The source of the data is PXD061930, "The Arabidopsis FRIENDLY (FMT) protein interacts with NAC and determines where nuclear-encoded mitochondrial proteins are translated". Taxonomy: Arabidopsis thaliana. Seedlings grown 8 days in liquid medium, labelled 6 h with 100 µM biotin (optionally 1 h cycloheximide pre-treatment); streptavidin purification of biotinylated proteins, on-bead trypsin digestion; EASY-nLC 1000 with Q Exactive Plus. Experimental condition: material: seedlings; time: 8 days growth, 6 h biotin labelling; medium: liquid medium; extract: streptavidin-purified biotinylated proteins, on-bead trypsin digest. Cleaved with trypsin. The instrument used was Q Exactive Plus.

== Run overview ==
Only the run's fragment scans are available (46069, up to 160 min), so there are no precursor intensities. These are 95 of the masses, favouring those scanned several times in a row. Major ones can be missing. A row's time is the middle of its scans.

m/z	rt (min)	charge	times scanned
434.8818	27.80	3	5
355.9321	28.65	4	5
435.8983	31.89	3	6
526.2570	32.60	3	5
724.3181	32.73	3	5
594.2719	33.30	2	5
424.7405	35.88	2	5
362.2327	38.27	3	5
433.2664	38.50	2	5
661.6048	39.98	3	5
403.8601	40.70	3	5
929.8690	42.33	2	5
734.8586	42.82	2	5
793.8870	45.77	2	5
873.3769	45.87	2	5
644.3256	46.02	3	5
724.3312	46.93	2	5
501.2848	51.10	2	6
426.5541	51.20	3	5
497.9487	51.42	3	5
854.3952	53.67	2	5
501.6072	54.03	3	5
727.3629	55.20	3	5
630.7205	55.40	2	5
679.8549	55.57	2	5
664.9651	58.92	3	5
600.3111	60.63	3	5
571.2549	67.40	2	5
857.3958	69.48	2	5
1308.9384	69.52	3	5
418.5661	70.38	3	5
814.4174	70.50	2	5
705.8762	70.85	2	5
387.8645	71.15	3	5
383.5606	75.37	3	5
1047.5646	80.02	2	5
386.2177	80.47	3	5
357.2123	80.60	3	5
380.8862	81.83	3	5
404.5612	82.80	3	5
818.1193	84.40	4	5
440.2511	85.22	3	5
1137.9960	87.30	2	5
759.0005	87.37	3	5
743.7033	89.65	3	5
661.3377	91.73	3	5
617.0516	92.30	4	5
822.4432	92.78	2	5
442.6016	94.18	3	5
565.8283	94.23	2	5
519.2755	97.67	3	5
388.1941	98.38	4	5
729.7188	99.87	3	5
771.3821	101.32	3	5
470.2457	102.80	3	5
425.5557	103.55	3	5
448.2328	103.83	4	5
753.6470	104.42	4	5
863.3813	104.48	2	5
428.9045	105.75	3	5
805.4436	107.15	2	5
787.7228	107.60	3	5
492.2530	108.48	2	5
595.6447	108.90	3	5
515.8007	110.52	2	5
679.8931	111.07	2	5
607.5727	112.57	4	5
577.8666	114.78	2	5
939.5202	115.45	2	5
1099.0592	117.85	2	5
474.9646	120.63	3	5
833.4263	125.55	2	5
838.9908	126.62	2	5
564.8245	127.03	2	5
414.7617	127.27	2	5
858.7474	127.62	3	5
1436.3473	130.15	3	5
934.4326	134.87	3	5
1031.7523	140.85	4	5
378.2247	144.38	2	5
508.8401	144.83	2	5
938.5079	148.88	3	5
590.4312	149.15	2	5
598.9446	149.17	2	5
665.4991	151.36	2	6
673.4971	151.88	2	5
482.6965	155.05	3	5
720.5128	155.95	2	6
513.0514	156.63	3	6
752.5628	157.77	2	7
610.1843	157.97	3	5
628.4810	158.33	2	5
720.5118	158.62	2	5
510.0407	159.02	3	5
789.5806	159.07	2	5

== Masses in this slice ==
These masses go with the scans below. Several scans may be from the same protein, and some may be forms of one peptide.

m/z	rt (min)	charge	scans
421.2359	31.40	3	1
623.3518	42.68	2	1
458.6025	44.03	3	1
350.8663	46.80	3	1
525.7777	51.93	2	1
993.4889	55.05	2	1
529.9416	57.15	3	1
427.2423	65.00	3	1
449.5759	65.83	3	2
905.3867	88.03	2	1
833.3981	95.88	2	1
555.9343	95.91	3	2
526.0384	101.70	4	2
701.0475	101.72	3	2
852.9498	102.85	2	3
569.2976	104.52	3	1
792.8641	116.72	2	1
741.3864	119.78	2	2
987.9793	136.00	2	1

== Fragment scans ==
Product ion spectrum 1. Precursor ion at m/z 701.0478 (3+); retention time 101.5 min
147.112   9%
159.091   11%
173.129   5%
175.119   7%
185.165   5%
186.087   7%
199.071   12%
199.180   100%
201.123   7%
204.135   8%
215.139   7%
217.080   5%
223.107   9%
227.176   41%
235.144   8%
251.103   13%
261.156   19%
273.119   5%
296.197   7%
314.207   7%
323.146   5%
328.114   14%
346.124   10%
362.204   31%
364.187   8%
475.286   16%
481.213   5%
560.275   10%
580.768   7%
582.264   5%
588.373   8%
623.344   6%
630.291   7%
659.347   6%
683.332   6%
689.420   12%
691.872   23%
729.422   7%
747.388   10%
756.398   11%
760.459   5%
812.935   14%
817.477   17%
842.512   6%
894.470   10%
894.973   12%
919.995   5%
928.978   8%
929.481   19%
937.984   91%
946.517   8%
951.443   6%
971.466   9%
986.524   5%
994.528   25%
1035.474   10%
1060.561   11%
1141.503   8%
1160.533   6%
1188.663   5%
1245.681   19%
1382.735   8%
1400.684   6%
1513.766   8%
Likeliest peptide: ILSYIEHGKNEGATLLTGGK, probability 99%
Fragment ions:
| m/z | ion |
|---|---|
| 147.11 | y1 |
| 173.13 | int. LS-CO |
| 199.18 | a2 |
| 201.12 | int. LS |
| 204.14 | y2 |
| 215.14 | int. TL |
| 223.11 | int. SY-CO |
| 227.18 | b2 |
| 251.10 | int. SY |
| 261.16 | y3 |
| 296.20 | b3-H2O |
| 314.21 | b3 |
| 362.20 | y4 |
| 364.19 | int. LSY |
| 475.29 | y5 |
| 588.37 | y6 |
| 623.34 | y13^2 |
| 689.42 | y7 |
| 691.87 | y14^2 |
| 747.39 | y15-H2O^2 |
| 756.40 | y15^2 |
| 760.46 | y8 |
| 812.94 | y16^2 |
| 817.48 | y9 |
| 894.47 | y17^2 |
| 894.97 | y17^2 iso1 |
| 928.98 | y18-H2O^2 |
| 937.98 | y18^2 |
| 946.52 | y10 |
| 994.53 | y19^2 |
| 1060.56 | y11 |
| 1188.66 | y12 |
| 1245.68 | y13 |
| 1382.74 | y14 |
| 1513.77 | b14 |

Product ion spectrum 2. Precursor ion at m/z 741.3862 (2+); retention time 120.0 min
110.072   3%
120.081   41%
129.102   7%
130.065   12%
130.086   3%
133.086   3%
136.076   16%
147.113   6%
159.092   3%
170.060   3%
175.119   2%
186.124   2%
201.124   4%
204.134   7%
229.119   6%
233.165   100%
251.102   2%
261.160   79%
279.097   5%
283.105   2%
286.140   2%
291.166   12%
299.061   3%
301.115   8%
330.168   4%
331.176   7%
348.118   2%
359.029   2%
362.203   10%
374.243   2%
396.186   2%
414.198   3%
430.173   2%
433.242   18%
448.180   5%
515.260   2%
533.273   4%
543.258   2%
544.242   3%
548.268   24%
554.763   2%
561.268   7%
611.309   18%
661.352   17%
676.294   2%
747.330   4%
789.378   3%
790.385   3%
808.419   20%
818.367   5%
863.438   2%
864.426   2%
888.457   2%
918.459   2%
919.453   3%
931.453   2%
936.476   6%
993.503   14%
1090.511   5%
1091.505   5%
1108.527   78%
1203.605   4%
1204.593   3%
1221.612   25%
Likeliest peptide: LFIN(deam)GQFIDAASGK, probability 99%
Fragment ions:
| m/z | ion |
|---|---|
| 120.08 | imm F |
| 129.10 | y1-H2O |
| 130.09 | y1-NH3 |
| 147.11 | y1 |
| 186.12 | y2-H2O |
| 201.12 | int. IN(deam)-CO |
| 204.13 | y2 |
| 229.12 | int. IN(deam) |
| 233.17 | a2 |
| 261.16 | b2 |
| 286.14 | int. IN(deam)G |
| 291.17 | y3 |
| 301.12 | int. N(deam)GQ |
| 331.18 | y7^2 |
| 362.20 | y4 |
| 374.24 | b3 |
| 414.20 | int. IN(deam)GQ |
| 433.24 | y5 |
| 448.18 | int. N(deam)GQF |
| 548.27 | y6 |
| 554.76 | y11^2 |
| 611.31 | y12^2 |
| 661.35 | y7 |
| 808.42 | y8 |
| 919.45 | y9-NH3 |
| 936.48 | y9 |
| 993.50 | y10 |
| 1090.51 | y11-H2O |
| 1091.51 | y11-NH3 |
| 1108.53 | y11 |
| 1203.61 | y12-H2O |
| 1204.59 | y12-NH3 |
| 1221.61 | y12 |

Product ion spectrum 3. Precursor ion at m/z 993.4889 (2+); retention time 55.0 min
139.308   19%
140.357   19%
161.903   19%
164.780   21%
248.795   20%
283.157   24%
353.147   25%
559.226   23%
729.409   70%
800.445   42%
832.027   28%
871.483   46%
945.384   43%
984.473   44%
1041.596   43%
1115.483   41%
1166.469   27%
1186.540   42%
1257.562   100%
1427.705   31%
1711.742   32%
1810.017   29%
Likeliest peptide: KDGEEGEEAAVAAPEEVKK, probability 90%
Fragment ions:
| m/z | ion |
|---|---|
| 559.23 | b5 |
| 729.41 | y6 |
| 800.45 | y7 |
| 871.48 | y8 |
| 945.38 | b9 |
| 984.47 | parent-H2O^2 |
| 1041.60 | y10 |
| 1115.48 | b11 |
| 1186.54 | b12 |
| 1257.56 | b13 |
| 1711.74 | b17 |

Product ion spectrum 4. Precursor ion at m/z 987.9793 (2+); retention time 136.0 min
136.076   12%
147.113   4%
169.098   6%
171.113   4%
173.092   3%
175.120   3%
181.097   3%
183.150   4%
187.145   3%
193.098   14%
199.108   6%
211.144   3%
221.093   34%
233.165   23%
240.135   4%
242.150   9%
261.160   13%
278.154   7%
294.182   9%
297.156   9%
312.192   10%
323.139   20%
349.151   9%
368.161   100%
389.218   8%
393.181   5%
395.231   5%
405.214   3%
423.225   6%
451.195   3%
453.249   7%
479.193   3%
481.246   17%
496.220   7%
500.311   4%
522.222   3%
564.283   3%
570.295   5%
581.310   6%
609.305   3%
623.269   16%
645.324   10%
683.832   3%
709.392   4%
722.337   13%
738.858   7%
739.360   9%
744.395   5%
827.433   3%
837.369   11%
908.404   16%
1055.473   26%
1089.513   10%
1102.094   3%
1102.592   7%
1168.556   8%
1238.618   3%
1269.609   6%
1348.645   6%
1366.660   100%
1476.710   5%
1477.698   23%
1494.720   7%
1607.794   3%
Likeliest peptide: GYFIQPTIFADVTEDMK, probability 99%
Fragment ions:
| m/z | ion |
|---|---|
| 136.08 | imm Y |
| 147.11 | y1 |
| 171.11 | int. PT-CO |
| 181.10 | int. PT-H2O |
| 193.10 | a2 |
| 199.11 | int. PT |
| 221.09 | b2 |
| 233.17 | int. FI-CO |
| 242.15 | int. IQ |
| 261.16 | int. FI |
| 278.15 | y2 |
| 294.18 | int. PTI-H2O |
| 312.19 | int. PTI |
| 368.16 | b3 |
| 389.22 | int. FIQ |
| 393.18 | y3 |
| 453.25 | a4 |
| 481.25 | b4 |
| 522.22 | y4 |
| 581.31 | a5 |
| 609.31 | b5 |
| 623.27 | y5 |
| 645.32 | int. PTIFAD |
| 683.83 | y12^2 |
| 722.34 | y6 |
| 738.86 | y13-H2O^2 |
| 739.36 | y13-H2O^2 iso1 |
| 837.37 | y7 |
| 908.40 | y8 |
| 1055.47 | y9 |
| 1168.56 | y10 |
| 1269.61 | y11 |
| 1348.65 | y12-H2O |
| 1366.66 | y12 |
| 1476.71 | y13-H2O |
| 1477.70 | y13-NH3 |
| 1494.72 | y13 |
| 1607.79 | y14 |

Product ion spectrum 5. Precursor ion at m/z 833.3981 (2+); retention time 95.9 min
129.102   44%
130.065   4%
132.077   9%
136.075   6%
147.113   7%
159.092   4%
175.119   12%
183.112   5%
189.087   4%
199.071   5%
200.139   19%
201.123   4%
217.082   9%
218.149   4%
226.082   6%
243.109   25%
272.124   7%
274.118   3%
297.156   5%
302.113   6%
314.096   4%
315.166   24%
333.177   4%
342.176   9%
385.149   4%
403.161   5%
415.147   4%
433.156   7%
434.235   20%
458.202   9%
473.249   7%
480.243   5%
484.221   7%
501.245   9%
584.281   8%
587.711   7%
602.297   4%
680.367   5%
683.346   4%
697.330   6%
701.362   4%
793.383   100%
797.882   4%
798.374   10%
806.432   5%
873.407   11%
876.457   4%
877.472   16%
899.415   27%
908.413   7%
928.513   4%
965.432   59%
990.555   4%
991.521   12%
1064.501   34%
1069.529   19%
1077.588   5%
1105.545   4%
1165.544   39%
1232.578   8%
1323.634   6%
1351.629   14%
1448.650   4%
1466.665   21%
Likeliest peptide: AKDWTVGDPFDSTAR, probability 99%
Fragment ions:
| m/z | ion |
|---|---|
| 159.09 | imm W |
| 175.12 | y1 |
| 183.11 | b2-NH3 |
| 189.09 | int. ST |
| 200.14 | b2 |
| 201.12 | int. TV |
| 272.12 | int. VGD |
| 274.12 | int. DW-CO |
| 297.16 | b3-H2O |
| 302.11 | int. DW |
| 315.17 | b3 |
| 385.15 | int. DWT-H2O |
| 403.16 | int. DWT |
| 434.24 | y4 |
| 473.25 | a4 |
| 484.22 | b4-NH3 |
| 501.25 | b4 |
| 584.28 | b5-H2O |
| 602.30 | b5 |
| 683.35 | b6-H2O |
| 701.36 | b6 |
| 793.38 | y7 |
| 797.88 | y14^2 |
| 873.41 | b8 |
| 908.41 | y8 |
| 965.43 | y9 |
| 1064.50 | y10 |
| 1165.54 | y11 |
| 1351.63 | y12 |
| 1448.65 | y13-H2O |
| 1466.67 | y13 |

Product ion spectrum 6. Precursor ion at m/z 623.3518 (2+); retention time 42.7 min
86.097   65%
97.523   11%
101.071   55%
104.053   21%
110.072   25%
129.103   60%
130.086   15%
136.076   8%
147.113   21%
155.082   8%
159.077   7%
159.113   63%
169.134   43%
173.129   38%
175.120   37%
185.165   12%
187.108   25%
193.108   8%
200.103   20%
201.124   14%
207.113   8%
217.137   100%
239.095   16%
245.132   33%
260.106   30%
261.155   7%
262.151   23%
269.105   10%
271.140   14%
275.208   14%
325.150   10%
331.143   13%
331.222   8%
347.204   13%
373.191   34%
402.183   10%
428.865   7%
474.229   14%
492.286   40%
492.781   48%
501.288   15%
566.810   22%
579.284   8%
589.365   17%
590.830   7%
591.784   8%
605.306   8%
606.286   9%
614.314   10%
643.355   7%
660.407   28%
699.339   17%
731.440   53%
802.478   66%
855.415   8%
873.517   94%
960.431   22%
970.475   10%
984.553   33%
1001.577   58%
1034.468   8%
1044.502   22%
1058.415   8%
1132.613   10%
Likeliest peptide: IMQAAAASNLKK, probability 99%
Fragment ions:
| m/z | ion |
|---|---|
| 86.10 | imm L/I |
| 101.07 | imm Q |
| 104.05 | imm M |
| 129.10 | y1-H2O |
| 130.09 | y1-NH3 |
| 147.11 | y1 |
| 159.08 | int. AS |
| 200.10 | int. QA |
| 217.14 | a2 |
| 245.13 | b2 |
| 260.11 | int. MQ |
| 271.14 | int. QAA |
| 275.21 | y2 |
| 331.14 | int. MQA |
| 373.19 | b3 |
| 402.18 | int. MQAA |
| 492.29 | y10-H2O^2 |
| 492.78 | y10-NH3^2 |
| 501.29 | y10^2 |
| 566.81 | y11^2 |
| 589.37 | y5 |
| 660.41 | y6 |
| 731.44 | y7 |
| 802.48 | y8 |
| 873.52 | y9 |
| 984.55 | y10-NH3 |
| 1001.58 | y10 |
| 1132.61 | y11 |

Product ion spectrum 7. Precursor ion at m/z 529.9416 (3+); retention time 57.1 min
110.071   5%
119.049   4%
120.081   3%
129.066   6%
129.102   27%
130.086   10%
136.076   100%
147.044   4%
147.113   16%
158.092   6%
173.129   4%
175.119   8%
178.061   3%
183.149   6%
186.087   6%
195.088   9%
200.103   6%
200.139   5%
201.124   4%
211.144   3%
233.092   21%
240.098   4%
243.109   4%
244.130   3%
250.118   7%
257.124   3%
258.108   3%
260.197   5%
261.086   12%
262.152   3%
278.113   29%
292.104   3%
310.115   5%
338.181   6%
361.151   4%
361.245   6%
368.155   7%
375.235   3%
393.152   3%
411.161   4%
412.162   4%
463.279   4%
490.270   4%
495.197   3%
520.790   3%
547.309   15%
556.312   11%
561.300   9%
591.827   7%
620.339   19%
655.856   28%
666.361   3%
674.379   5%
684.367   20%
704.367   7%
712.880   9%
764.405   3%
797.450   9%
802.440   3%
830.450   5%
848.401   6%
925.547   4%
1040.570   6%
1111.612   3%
Likeliest peptide: YNAGAADKIHGETLK, probability 99%
Fragment ions:
| m/z | ion |
|---|---|
| 110.07 | imm H |
| 129.07 | int. AG |
| 129.10 | y1-H2O |
| 130.09 | y1-NH3 |
| 136.08 | imm Y |
| 147.11 | y1 |
| 158.09 | int. NA-CO |
| 186.09 | int. NA |
| 195.09 | int. HG |
| 200.10 | int. AGA |
| 243.11 | int. NAG |
| 244.13 | int. DK |
| 250.12 | a2 |
| 258.11 | int. AAD |
| 260.20 | y2 |
| 261.09 | b2-NH3 |
| 278.11 | b2 |
| 361.25 | y3 |
| 463.28 | y8^2 |
| 520.79 | y9^2 |
| 547.31 | y5 |
| 556.31 | y10^2 |
| 591.83 | y11^2 |
| 620.34 | y12^2 |
| 655.86 | y13^2 |
| 666.36 | y6-H2O |
| 684.37 | y6 |
| 704.37 | y14-NH3^2 |
| 712.88 | y14^2 |
| 797.45 | y7 |
| 925.55 | y8 |
| 1040.57 | y9 |
| 1111.61 | y10 |

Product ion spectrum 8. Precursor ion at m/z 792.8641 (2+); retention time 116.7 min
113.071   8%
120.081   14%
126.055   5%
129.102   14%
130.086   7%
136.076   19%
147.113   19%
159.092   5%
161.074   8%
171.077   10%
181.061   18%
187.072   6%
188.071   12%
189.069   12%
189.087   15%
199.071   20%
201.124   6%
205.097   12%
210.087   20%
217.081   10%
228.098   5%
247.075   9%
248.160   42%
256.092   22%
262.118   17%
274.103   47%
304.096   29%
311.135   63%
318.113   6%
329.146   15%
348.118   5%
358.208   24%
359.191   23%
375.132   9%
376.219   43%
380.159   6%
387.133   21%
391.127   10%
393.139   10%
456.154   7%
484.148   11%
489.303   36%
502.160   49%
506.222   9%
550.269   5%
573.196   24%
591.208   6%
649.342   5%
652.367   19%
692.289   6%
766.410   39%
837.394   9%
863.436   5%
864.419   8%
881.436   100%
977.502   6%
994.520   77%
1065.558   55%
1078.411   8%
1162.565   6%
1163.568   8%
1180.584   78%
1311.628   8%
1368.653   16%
Likeliest peptide: ESGMDALDNYLQTK, probability 99%
Fragment ions:
| m/z | ion |
|---|---|
| 129.10 | y1-H2O |
| 130.09 | y1-NH3 |
| 136.08 | imm Y |
| 147.11 | y1 |
| 161.07 | int. GM-CO |
| 187.07 | int. DA |
| 189.07 | int. GM |
| 189.09 | a2 |
| 199.07 | b2-H2O |
| 217.08 | b2 |
| 247.08 | int. MD |
| 248.16 | y2 |
| 256.09 | b3-H2O |
| 274.10 | b3 |
| 304.10 | int. GMD |
| 318.11 | int. MDA |
| 358.21 | y3-H2O |
| 359.19 | y3-NH3 |
| 375.13 | int. GMDA |
| 376.22 | y3 |
| 387.13 | b4-H2O |
| 391.13 | int. SGMD |
| 393.14 | int. DNY |
| 489.30 | y4 |
| 502.16 | b5-H2O |
| 506.22 | int. LDNY |
| 573.20 | b6-H2O |
| 591.21 | b6 |
| 652.37 | y5 |
| 766.41 | y6 |
| 881.44 | y7 |
| 977.50 | y8-NH3 |
| 994.52 | y8 |
| 1065.56 | y9 |
| 1078.41 | b10-H2O |
| 1162.57 | y10-H2O |
| 1163.57 | y10-NH3 |
| 1180.58 | y10 |
| 1311.63 | y11 |
| 1368.65 | y12 |

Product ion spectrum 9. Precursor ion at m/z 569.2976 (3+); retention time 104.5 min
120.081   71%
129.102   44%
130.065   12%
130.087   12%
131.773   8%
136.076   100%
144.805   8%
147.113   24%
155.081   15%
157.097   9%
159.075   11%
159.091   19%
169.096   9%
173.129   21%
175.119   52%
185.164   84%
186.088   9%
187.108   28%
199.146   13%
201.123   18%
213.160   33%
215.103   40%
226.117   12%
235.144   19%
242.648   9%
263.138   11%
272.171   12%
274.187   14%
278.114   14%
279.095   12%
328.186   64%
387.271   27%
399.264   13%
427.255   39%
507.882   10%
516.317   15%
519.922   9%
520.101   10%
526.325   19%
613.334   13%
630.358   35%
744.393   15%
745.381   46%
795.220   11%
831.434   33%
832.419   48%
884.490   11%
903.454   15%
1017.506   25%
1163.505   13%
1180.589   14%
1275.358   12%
Likeliest peptide: VLDVVYNASN(deam)NELVR, probability 95%
Fragment ions:
| m/z | ion |
|---|---|
| 136.08 | imm Y |
| 159.08 | int. AS |
| 175.12 | y1 |
| 185.16 | a2 |
| 186.09 | int. NA |
| 187.11 | int. DV-CO |
| 199.15 | int. VV |
| 213.16 | b2 |
| 215.10 | int. DV |
| 235.14 | int. VY-CO |
| 263.14 | int. VY |
| 274.19 | y2 |
| 278.11 | int. YN |
| 328.19 | b3 |
| 387.27 | y3 |
| 427.26 | b4 |
| 516.32 | y4 |
| 526.33 | b5 |
| 613.33 | y5-NH3 |
| 630.36 | y5 |
| 745.38 | y6 |
| 832.42 | y7 |
| 903.45 | y8 |
| 1017.51 | y9 |

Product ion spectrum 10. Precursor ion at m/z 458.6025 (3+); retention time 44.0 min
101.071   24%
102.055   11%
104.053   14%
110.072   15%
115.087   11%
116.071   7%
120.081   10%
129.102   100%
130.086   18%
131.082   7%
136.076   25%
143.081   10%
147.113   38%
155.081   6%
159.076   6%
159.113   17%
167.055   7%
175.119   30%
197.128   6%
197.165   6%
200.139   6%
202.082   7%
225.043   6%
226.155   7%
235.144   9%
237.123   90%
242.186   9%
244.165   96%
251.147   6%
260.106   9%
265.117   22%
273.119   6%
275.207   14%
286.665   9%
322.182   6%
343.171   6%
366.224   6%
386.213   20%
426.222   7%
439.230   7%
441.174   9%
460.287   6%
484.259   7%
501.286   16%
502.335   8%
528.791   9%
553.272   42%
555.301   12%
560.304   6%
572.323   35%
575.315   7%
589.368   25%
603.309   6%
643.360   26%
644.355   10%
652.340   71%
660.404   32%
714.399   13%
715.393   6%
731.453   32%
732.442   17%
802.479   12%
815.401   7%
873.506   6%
Relative to scan 6, this peptide measures about 128.10 Da heavier. Shared peaks include scan 6's y1, y2, y5, y6 and y8. Moved by the same mass: that scan's b3 to 501.29 (b4 here).
Likeliest peptide: KIMQAAAASNLKK, probability 99%
Fragment ions:
| m/z | ion |
|---|---|
| 101.07 | imm Q |
| 104.05 | imm M |
| 129.10 | y1-H2O |
| 130.09 | y1-NH3 |
| 147.11 | y1 |
| 242.19 | b2 |
| 251.15 | b4^2 |
| 273.12 | int. ASN |
| 275.21 | y2 |
| 286.67 | b5^2 |
| 322.18 | b6^2 |
| 366.22 | y7^2 |
| 484.26 | b4-NH3 |
| 501.29 | b4 |
| 502.34 | y4 |
| 555.30 | b5-NH3 |
| 572.32 | b5 |
| 589.37 | y5 |
| 643.36 | b6 |
| 660.40 | y6 |
| 714.40 | b7 |
| 802.48 | y8 |
Probably mixed in: TYVNTYR, charge 2, m/z 458.73; its peaks: y1 175.12, b2 265.12, y3 439.23, y4 553.27, y5 652.34, y6 815.40

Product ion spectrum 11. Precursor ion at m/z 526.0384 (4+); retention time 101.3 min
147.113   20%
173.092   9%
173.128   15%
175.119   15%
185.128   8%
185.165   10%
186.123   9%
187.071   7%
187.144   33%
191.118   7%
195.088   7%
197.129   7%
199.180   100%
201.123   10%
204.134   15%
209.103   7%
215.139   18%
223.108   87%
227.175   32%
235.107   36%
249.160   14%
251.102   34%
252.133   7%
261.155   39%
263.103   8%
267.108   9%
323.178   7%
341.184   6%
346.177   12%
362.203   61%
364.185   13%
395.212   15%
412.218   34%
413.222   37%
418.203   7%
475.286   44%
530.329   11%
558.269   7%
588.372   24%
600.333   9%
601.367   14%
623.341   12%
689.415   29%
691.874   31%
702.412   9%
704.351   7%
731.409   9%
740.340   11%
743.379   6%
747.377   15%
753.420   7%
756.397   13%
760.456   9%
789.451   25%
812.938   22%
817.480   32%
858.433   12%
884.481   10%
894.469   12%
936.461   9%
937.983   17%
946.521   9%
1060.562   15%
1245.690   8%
Same neutral mass as scan 1, in a different charge state and at about the same time. Recurring here: that scan's y11, y13, y13^2, y14^2, y15^2, y16^2, y17^2 and y18^2.
Likeliest peptide: ILSYIEHGKNEGATLLTGGK, probability 99%
Fragment ions:
| m/z | ion |
|---|---|
| 147.11 | y1 |
| 173.09 | y4-NH3^2 |
| 173.13 | int. LS-CO |
| 186.12 | y2-H2O |
| 187.07 | int. EG |
| 187.14 | int. TL-CO |
| 195.09 | int. HG |
| 197.13 | int. TL-H2O |
| 199.18 | a2 |
| 201.12 | int. LS |
| 204.13 | y2 |
| 215.14 | int. TL |
| 223.11 | int. SY-CO |
| 227.18 | b2 |
| 251.10 | int. SY |
| 261.16 | y3 |
| 267.11 | int. EH |
| 346.18 | int. LSY-H2O |
| 362.20 | y4 |
| 364.19 | int. LSY |
| 475.29 | y5 |
| 588.37 | y6 |
| 623.34 | y13^2 |
| 689.42 | y7 |
| 691.87 | y14^2 |
| 756.40 | y15^2 |
| 760.46 | y8 |
| 812.94 | y16^2 |
| 817.48 | y9 |
| 894.47 | y17^2 |
| 937.98 | y18^2 |
| 946.52 | y10 |
| 1060.56 | y11 |
| 1245.69 | y13 |

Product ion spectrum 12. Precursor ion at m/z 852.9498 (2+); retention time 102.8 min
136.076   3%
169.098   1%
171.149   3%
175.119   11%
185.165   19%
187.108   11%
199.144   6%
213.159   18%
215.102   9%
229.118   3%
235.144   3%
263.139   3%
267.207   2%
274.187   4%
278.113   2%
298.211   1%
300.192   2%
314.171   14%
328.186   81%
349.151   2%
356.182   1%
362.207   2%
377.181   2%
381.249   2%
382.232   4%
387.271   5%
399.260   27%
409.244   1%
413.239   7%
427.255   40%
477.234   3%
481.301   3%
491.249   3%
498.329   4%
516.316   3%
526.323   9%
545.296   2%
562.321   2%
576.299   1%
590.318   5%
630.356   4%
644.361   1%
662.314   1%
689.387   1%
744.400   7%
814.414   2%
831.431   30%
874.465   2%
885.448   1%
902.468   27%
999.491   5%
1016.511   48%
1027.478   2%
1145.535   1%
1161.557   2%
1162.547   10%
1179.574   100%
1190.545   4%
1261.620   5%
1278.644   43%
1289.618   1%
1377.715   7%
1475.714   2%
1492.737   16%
Against scan 9, the neutral mass is about 0.99 Da lighter. The peaks in common include that scan's b3, b4, b5, y1, y2, y3, y4 and y5. Shifted by that mass: scan 9's y6 to 744.40, y7 to 831.43, y8 to 902.47, y9 to 1016.51.
Likeliest peptide: VLDVVYNASNNELVR, probability 99%
Fragment ions:
| m/z | ion |
|---|---|
| 136.08 | imm Y |
| 171.15 | int. VV-CO |
| 175.12 | y1 |
| 185.17 | a2 |
| 187.11 | int. DV-CO |
| 199.14 | int. VV |
| 213.16 | b2 |
| 215.10 | int. DV |
| 229.12 | int. LD |
| 235.14 | int. VY-CO |
| 263.14 | int. VY |
| 274.19 | y2 |
| 278.11 | int. YN |
| 300.19 | a3 |
| 314.17 | int. DVV |
| 328.19 | b3 |
| 349.15 | int. YNA |
| 362.21 | int. VVY |
| 377.18 | int. VYN |
| 387.27 | y3 |
| 399.26 | a4 |
| 409.24 | b4-H2O |
| 427.26 | b4 |
| 477.23 | int. DVVY |
| 498.33 | a5 |
| 516.32 | y4 |
| 526.32 | b5 |
| 630.36 | y5 |
| 689.39 | b6 |
| 744.40 | y6 |
| 831.43 | y7 |
| 874.47 | b8 |
| 885.45 | y8-NH3 |
| 902.47 | y8 |
| 999.49 | y9-NH3 |
| 1016.51 | y9 |
| 1161.56 | y10-H2O |
| 1162.55 | y10-NH3 |
| 1179.57 | y10 |
| 1261.62 | y11-NH3 |
| 1278.64 | y11 |
| 1377.72 | y12 |
| 1475.71 | y13-NH3 |
| 1492.74 | y13 |

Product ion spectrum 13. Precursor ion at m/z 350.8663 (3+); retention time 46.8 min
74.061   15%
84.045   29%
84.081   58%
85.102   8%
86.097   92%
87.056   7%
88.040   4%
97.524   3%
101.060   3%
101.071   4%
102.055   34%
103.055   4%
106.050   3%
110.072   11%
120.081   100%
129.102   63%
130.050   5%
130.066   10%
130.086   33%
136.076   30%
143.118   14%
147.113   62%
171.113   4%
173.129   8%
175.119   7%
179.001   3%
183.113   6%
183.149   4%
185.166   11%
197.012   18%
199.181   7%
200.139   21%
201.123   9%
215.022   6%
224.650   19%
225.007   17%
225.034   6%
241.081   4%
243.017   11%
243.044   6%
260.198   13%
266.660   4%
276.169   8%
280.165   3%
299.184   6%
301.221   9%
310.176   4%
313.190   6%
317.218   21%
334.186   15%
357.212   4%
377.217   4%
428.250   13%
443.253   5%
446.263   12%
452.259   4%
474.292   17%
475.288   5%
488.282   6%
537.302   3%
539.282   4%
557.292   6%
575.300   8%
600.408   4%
Likeliest peptide: FKTVEEGIK, probability 99%
Fragment ions:
| m/z | ion |
|---|---|
| 74.06 | y1^2 |
| 84.05 | imm E-H2O |
| 84.08 | imm K-NH3 |
| 86.10 | imm L/I |
| 102.06 | imm E |
| 120.08 | imm F |
| 129.10 | y1-H2O |
| 130.09 | y1-NH3 |
| 143.12 | int. GI-CO |
| 147.11 | y1 |
| 171.11 | int. GI |
| 173.13 | int. TV-CO |
| 183.11 | int. TV-H2O |
| 201.12 | int. TV |
| 260.20 | y2 |
| 276.17 | b2 |
| 317.22 | y3 |
| 377.22 | b3 |
| 428.25 | y4-H2O |
| 443.25 | y8-H2O^2 |
| 446.26 | y4 |
| 452.26 | y8^2 |
| 557.29 | y5-H2O |
| 575.30 | y5 |

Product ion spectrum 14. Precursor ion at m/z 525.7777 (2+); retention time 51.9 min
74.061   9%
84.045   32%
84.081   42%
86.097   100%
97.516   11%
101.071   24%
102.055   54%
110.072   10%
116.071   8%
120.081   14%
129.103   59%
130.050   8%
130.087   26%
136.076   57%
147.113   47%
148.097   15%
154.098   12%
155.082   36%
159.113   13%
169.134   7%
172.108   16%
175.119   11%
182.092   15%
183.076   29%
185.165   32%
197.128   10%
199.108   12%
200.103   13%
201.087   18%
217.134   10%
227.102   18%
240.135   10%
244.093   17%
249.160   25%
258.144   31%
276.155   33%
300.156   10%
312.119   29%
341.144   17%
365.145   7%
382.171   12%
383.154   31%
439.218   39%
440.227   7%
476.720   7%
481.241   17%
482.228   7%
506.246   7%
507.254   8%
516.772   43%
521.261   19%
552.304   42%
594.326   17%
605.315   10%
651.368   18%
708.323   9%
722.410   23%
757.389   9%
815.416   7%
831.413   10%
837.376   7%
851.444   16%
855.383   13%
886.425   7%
Likeliest peptide: QAEAVLYEK, probability 99%
Fragment ions:
| m/z | ion |
|---|---|
| 84.05 | imm E-H2O |
| 84.08 | imm K-NH3 |
| 86.10 | imm L/I |
| 101.07 | a1 |
| 102.06 | imm E |
| 129.10 | y1-H2O |
| 130.09 | y1-NH3 |
| 136.08 | imm Y |
| 147.11 | y1 |
| 172.11 | a2 |
| 182.09 | b2-H2O |
| 183.08 | b2-NH3 |
| 200.10 | b2 |
| 201.09 | int. AE |
| 258.14 | y2-H2O |
| 276.16 | y2 |
| 300.16 | int. EAV |
| 312.12 | b3-NH3 |
| 382.17 | b4-H2O |
| 383.15 | b4-NH3 |
| 439.22 | y3 |
| 481.24 | b5-H2O |
| 482.23 | b5-NH3 |
| 516.77 | parent-H2O^2 |
| 552.30 | y4 |
| 594.33 | b6-H2O |
| 651.37 | y5 |
| 722.41 | y6 |
| 757.39 | b7-H2O |
| 851.44 | y7 |
| 886.43 | b8-H2O |

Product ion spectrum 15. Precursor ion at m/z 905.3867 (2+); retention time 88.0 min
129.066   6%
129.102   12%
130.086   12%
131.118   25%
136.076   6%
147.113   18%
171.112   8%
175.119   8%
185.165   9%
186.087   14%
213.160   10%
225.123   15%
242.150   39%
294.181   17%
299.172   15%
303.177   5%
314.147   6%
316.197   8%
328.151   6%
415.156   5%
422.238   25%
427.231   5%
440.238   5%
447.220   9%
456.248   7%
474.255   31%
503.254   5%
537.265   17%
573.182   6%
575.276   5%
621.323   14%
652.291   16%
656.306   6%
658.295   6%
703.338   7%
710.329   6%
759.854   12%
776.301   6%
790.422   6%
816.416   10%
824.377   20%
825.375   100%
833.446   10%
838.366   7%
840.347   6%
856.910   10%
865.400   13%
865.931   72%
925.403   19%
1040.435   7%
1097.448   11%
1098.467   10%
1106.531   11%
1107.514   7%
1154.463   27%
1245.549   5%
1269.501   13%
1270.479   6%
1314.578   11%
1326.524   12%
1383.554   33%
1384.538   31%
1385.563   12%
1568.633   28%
Likeliest peptide: LQGQGGDGGDSWDDGAFK, probability 99%
Fragment ions:
| m/z | ion |
|---|---|
| 129.10 | y1-H2O |
| 130.09 | y1-NH3 |
| 147.11 | y1 |
| 225.12 | b2-NH3 |
| 242.15 | b2 |
| 294.18 | y2 |
| 299.17 | b3 |
| 314.15 | int. QGQ |
| 422.24 | y4 |
| 427.23 | b4 |
| 537.27 | y5 |
| 652.29 | y6 |
| 656.31 | b7 |
| 776.30 | y16-NH3^2 |
| 838.37 | y7 |
| 840.35 | y17-NH3^2 |
| 925.40 | y8 |
| 1040.44 | y9 |
| 1097.45 | y10 |
| 1154.46 | y11 |
| 1269.50 | y12 |
| 1326.52 | y13 |
| 1383.55 | y14 |
| 1568.63 | y16 |

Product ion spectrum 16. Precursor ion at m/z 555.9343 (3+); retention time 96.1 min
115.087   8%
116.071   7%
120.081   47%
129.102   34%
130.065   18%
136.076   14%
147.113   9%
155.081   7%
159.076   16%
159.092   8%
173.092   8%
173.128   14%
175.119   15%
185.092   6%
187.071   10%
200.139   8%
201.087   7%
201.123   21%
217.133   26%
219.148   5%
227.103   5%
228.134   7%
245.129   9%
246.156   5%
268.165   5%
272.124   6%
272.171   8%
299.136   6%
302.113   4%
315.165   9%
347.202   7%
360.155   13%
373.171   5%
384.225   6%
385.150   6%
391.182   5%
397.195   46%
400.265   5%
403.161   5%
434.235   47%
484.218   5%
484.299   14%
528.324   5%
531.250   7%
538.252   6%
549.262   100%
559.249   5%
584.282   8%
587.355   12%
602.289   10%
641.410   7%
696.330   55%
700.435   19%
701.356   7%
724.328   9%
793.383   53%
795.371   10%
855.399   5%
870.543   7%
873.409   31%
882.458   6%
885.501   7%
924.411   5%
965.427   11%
Same neutral mass as scan 5, at another charge and at about the same time. Shared peaks include scan 5's b3, b5, b6, b8, y1, y4, y7 and y9.
Likeliest peptide: AKDWTVGDPFDSTAR, probability 99%
Fragment ions:
| m/z | ion |
|---|---|
| 120.08 | imm F |
| 155.08 | int. TA-H2O |
| 159.09 | imm W |
| 173.09 | int. TA |
| 173.13 | int. TV-CO |
| 175.12 | y1 |
| 200.14 | b2 |
| 201.12 | int. TV |
| 217.13 | int. PF-CO |
| 245.13 | int. PF |
| 246.16 | y2 |
| 272.12 | int. VGD |
| 302.11 | int. DW |
| 315.17 | b3 |
| 347.20 | y3 |
| 360.16 | int. DPF |
| 373.17 | int. TVGD |
| 385.15 | int. DWT-H2O |
| 397.20 | y7^2 |
| 403.16 | int. DWT |
| 434.24 | y4 |
| 484.22 | b4-NH3 |
| 531.25 | y5-H2O |
| 549.26 | y5 |
| 584.28 | b5-H2O |
| 602.29 | b5 |
| 696.33 | y6 |
| 701.36 | b6 |
| 793.38 | y7 |
| 855.40 | b8-H2O |
| 873.41 | b8 |
| 965.43 | y9 |

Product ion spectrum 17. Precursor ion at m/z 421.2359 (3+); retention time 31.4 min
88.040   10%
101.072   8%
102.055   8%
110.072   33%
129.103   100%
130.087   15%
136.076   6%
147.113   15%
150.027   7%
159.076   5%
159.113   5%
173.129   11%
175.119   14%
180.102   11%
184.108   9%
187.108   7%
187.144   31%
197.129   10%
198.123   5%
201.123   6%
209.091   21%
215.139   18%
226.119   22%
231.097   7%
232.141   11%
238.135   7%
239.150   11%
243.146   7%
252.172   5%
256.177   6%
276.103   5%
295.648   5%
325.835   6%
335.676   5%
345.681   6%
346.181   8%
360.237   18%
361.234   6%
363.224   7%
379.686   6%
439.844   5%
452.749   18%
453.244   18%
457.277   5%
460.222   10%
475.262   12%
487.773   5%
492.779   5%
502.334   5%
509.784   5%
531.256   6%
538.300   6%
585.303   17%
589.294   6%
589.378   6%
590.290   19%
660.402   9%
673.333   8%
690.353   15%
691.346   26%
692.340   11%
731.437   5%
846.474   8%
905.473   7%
Compared with scan 6, the neutral mass is about 16.00 Da heavier. Recurring here: scan 6's y1, y6 and y7.
Likeliest peptide: IM(ox)QAAAASNLKK, probability 90%
Fragment ions:
| m/z | ion |
|---|---|
| 101.07 | imm Q |
| 129.10 | y1-H2O |
| 130.09 | y1-NH3 |
| 147.11 | y1 |
| 197.13 | b2-CH4SO |
| 460.22 | b4 |
| 492.78 | y10-NH3^2 |
| 502.33 | y4 |
| 531.26 | b5 |
| 538.30 | b6-CH4SO |
| 660.40 | y6 |
| 673.33 | b7 |
| 731.44 | y7 |
Probably mixed in: NKITITNDKGR, charge 3, m/z 420.57; its peaks: y1 175.12, y2 232.14, b2 243.15, y3 360.24, b4 457.28, y4 475.26, y6 690.35

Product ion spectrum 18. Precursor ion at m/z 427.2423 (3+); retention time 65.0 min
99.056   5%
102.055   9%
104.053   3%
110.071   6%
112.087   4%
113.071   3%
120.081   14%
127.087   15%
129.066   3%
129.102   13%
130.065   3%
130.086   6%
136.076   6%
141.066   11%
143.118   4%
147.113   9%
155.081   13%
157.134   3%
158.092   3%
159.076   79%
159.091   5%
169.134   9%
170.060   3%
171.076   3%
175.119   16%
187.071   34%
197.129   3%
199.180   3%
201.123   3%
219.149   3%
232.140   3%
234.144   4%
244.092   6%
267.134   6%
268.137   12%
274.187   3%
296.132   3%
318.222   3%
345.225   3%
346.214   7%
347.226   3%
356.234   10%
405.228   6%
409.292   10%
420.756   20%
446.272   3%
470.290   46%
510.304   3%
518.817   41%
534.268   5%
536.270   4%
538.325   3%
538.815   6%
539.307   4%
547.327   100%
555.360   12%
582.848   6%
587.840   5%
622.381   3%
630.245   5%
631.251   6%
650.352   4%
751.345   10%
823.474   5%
Likeliest peptide: DAGPVERPILGR, probability 99%
Fragment ions:
| m/z | ion |
|---|---|
| 102.06 | imm E |
| 112.09 | imm R-NH3 |
| 127.09 | int. GP-CO |
| 129.07 | int. AG |
| 155.08 | int. GP |
| 158.09 | y1-NH3 |
| 159.08 | a2 |
| 169.13 | int. PV-CO |
| 175.12 | y1 |
| 187.07 | b2 |
| 197.13 | int. PV |
| 232.14 | y2 |
| 244.09 | b3 |
| 345.23 | y3 |
| 346.21 | y9^3 |
| 356.23 | y6^2 |
| 420.76 | y7^2 |
| 470.29 | y8^2 |
| 510.30 | y9-NH3^2 |
| 518.82 | y9^2 |
| 538.82 | y10-NH3^2 |
| 547.33 | y10^2 |
| 555.36 | y5 |
| 582.85 | y11^2 |
| 823.47 | y7-NH3 |

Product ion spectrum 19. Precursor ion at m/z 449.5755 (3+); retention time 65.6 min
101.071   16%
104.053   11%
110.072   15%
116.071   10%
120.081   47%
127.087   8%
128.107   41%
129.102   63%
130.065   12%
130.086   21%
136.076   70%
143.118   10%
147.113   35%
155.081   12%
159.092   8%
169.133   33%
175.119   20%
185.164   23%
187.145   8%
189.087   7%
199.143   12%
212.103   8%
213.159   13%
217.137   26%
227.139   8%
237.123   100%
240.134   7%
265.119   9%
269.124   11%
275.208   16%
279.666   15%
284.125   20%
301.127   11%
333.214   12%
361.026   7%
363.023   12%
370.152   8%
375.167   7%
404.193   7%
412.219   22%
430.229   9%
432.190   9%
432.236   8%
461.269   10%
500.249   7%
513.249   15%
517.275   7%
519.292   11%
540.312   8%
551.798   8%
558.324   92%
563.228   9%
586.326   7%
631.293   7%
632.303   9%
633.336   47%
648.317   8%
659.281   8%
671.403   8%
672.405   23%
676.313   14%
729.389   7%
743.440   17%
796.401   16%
Likeliest peptide: IMGPNYIPGEKK, probability 99%
Fragment ions:
| m/z | ion |
|---|---|
| 104.05 | imm M |
| 129.10 | y1-H2O |
| 130.09 | y1-NH3 |
| 136.08 | imm Y |
| 147.11 | y1 |
| 217.14 | a2 |
| 269.12 | int. GPN |
| 275.21 | y2 |
| 279.67 | y5^2 |
| 284.13 | int. PGE |
| 375.17 | int. PNY |
| 412.22 | int. PGEK |
| 432.19 | int. GPNY |
| 461.27 | y4 |
| 513.25 | b5 |
| 540.31 | y5-H2O |
| 551.80 | y10^2 |
| 558.32 | y5 |
| 648.32 | a6 |
| 659.28 | b6-NH3 |
| 671.40 | y6 |
| 676.31 | b6 |

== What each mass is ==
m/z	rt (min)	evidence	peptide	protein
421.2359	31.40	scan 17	IM(ox)QAAAASNLKK	ALDH2C4
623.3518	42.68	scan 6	IMQAAAASNLKK	ALDH2C4
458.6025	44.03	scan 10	KIMQAAAASNLKK	ALDH2C4
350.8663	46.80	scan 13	FKTVEEGIK	ALDH2C4
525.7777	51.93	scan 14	QAEAVLYEK	FLOT1 (or a close relative)
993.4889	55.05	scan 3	KDGEEGEEAAVAAPEEVKK	RPS8A
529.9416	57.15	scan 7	YNAGAADKIHGETLK	ALDH2C4
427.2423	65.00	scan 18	DAGPVERPILGR	YchF1
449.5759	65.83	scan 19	IMGPNYIPGEKK	LOS1
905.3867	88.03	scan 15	LQGQGGDGGDSWDDGAFK	JAL11
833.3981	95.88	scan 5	AKDWTVGDPFDSTAR	ALDH2C4
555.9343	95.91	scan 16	AKDWTVGDPFDSTAR	ALDH2C4
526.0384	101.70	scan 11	ILSYIEHGKNEGATLLTGGK	ALDH2C4
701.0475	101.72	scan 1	ILSYIEHGKNEGATLLTGGK	ALDH2C4
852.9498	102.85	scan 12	VLDVVYNASNNELVR	RPS8A
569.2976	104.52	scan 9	VLDVVYNASN(deam)NELVR	RPS8A
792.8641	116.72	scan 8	ESGMDALDNYLQTK	ALDH2C4
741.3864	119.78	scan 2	LFIN(deam)GQFIDAASGK	ALDH2C4
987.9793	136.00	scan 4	GYFIQPTIFADVTEDMK	ALDH2C4

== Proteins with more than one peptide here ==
- Scans 1, 2, 4, 5, 6, 7, 8, 10, 11, 13, 16 and 17: 9 peptides of Aldehyde dehydrogenase family 2 member C4 (ALDH2C4, Q56YU0). These scans cover residues 22-35, 130-144, 252-264, 326-340, 353-372, 378-394, 410-418 and 476-489 of its 501 residues.
- Scans 3, 9 and 12: 2 peptides of Small ribosomal subunit protein eS8z (RPS8A, Q93VG5). These scans cover residues 79-93 and 134-152 of its 222 residues.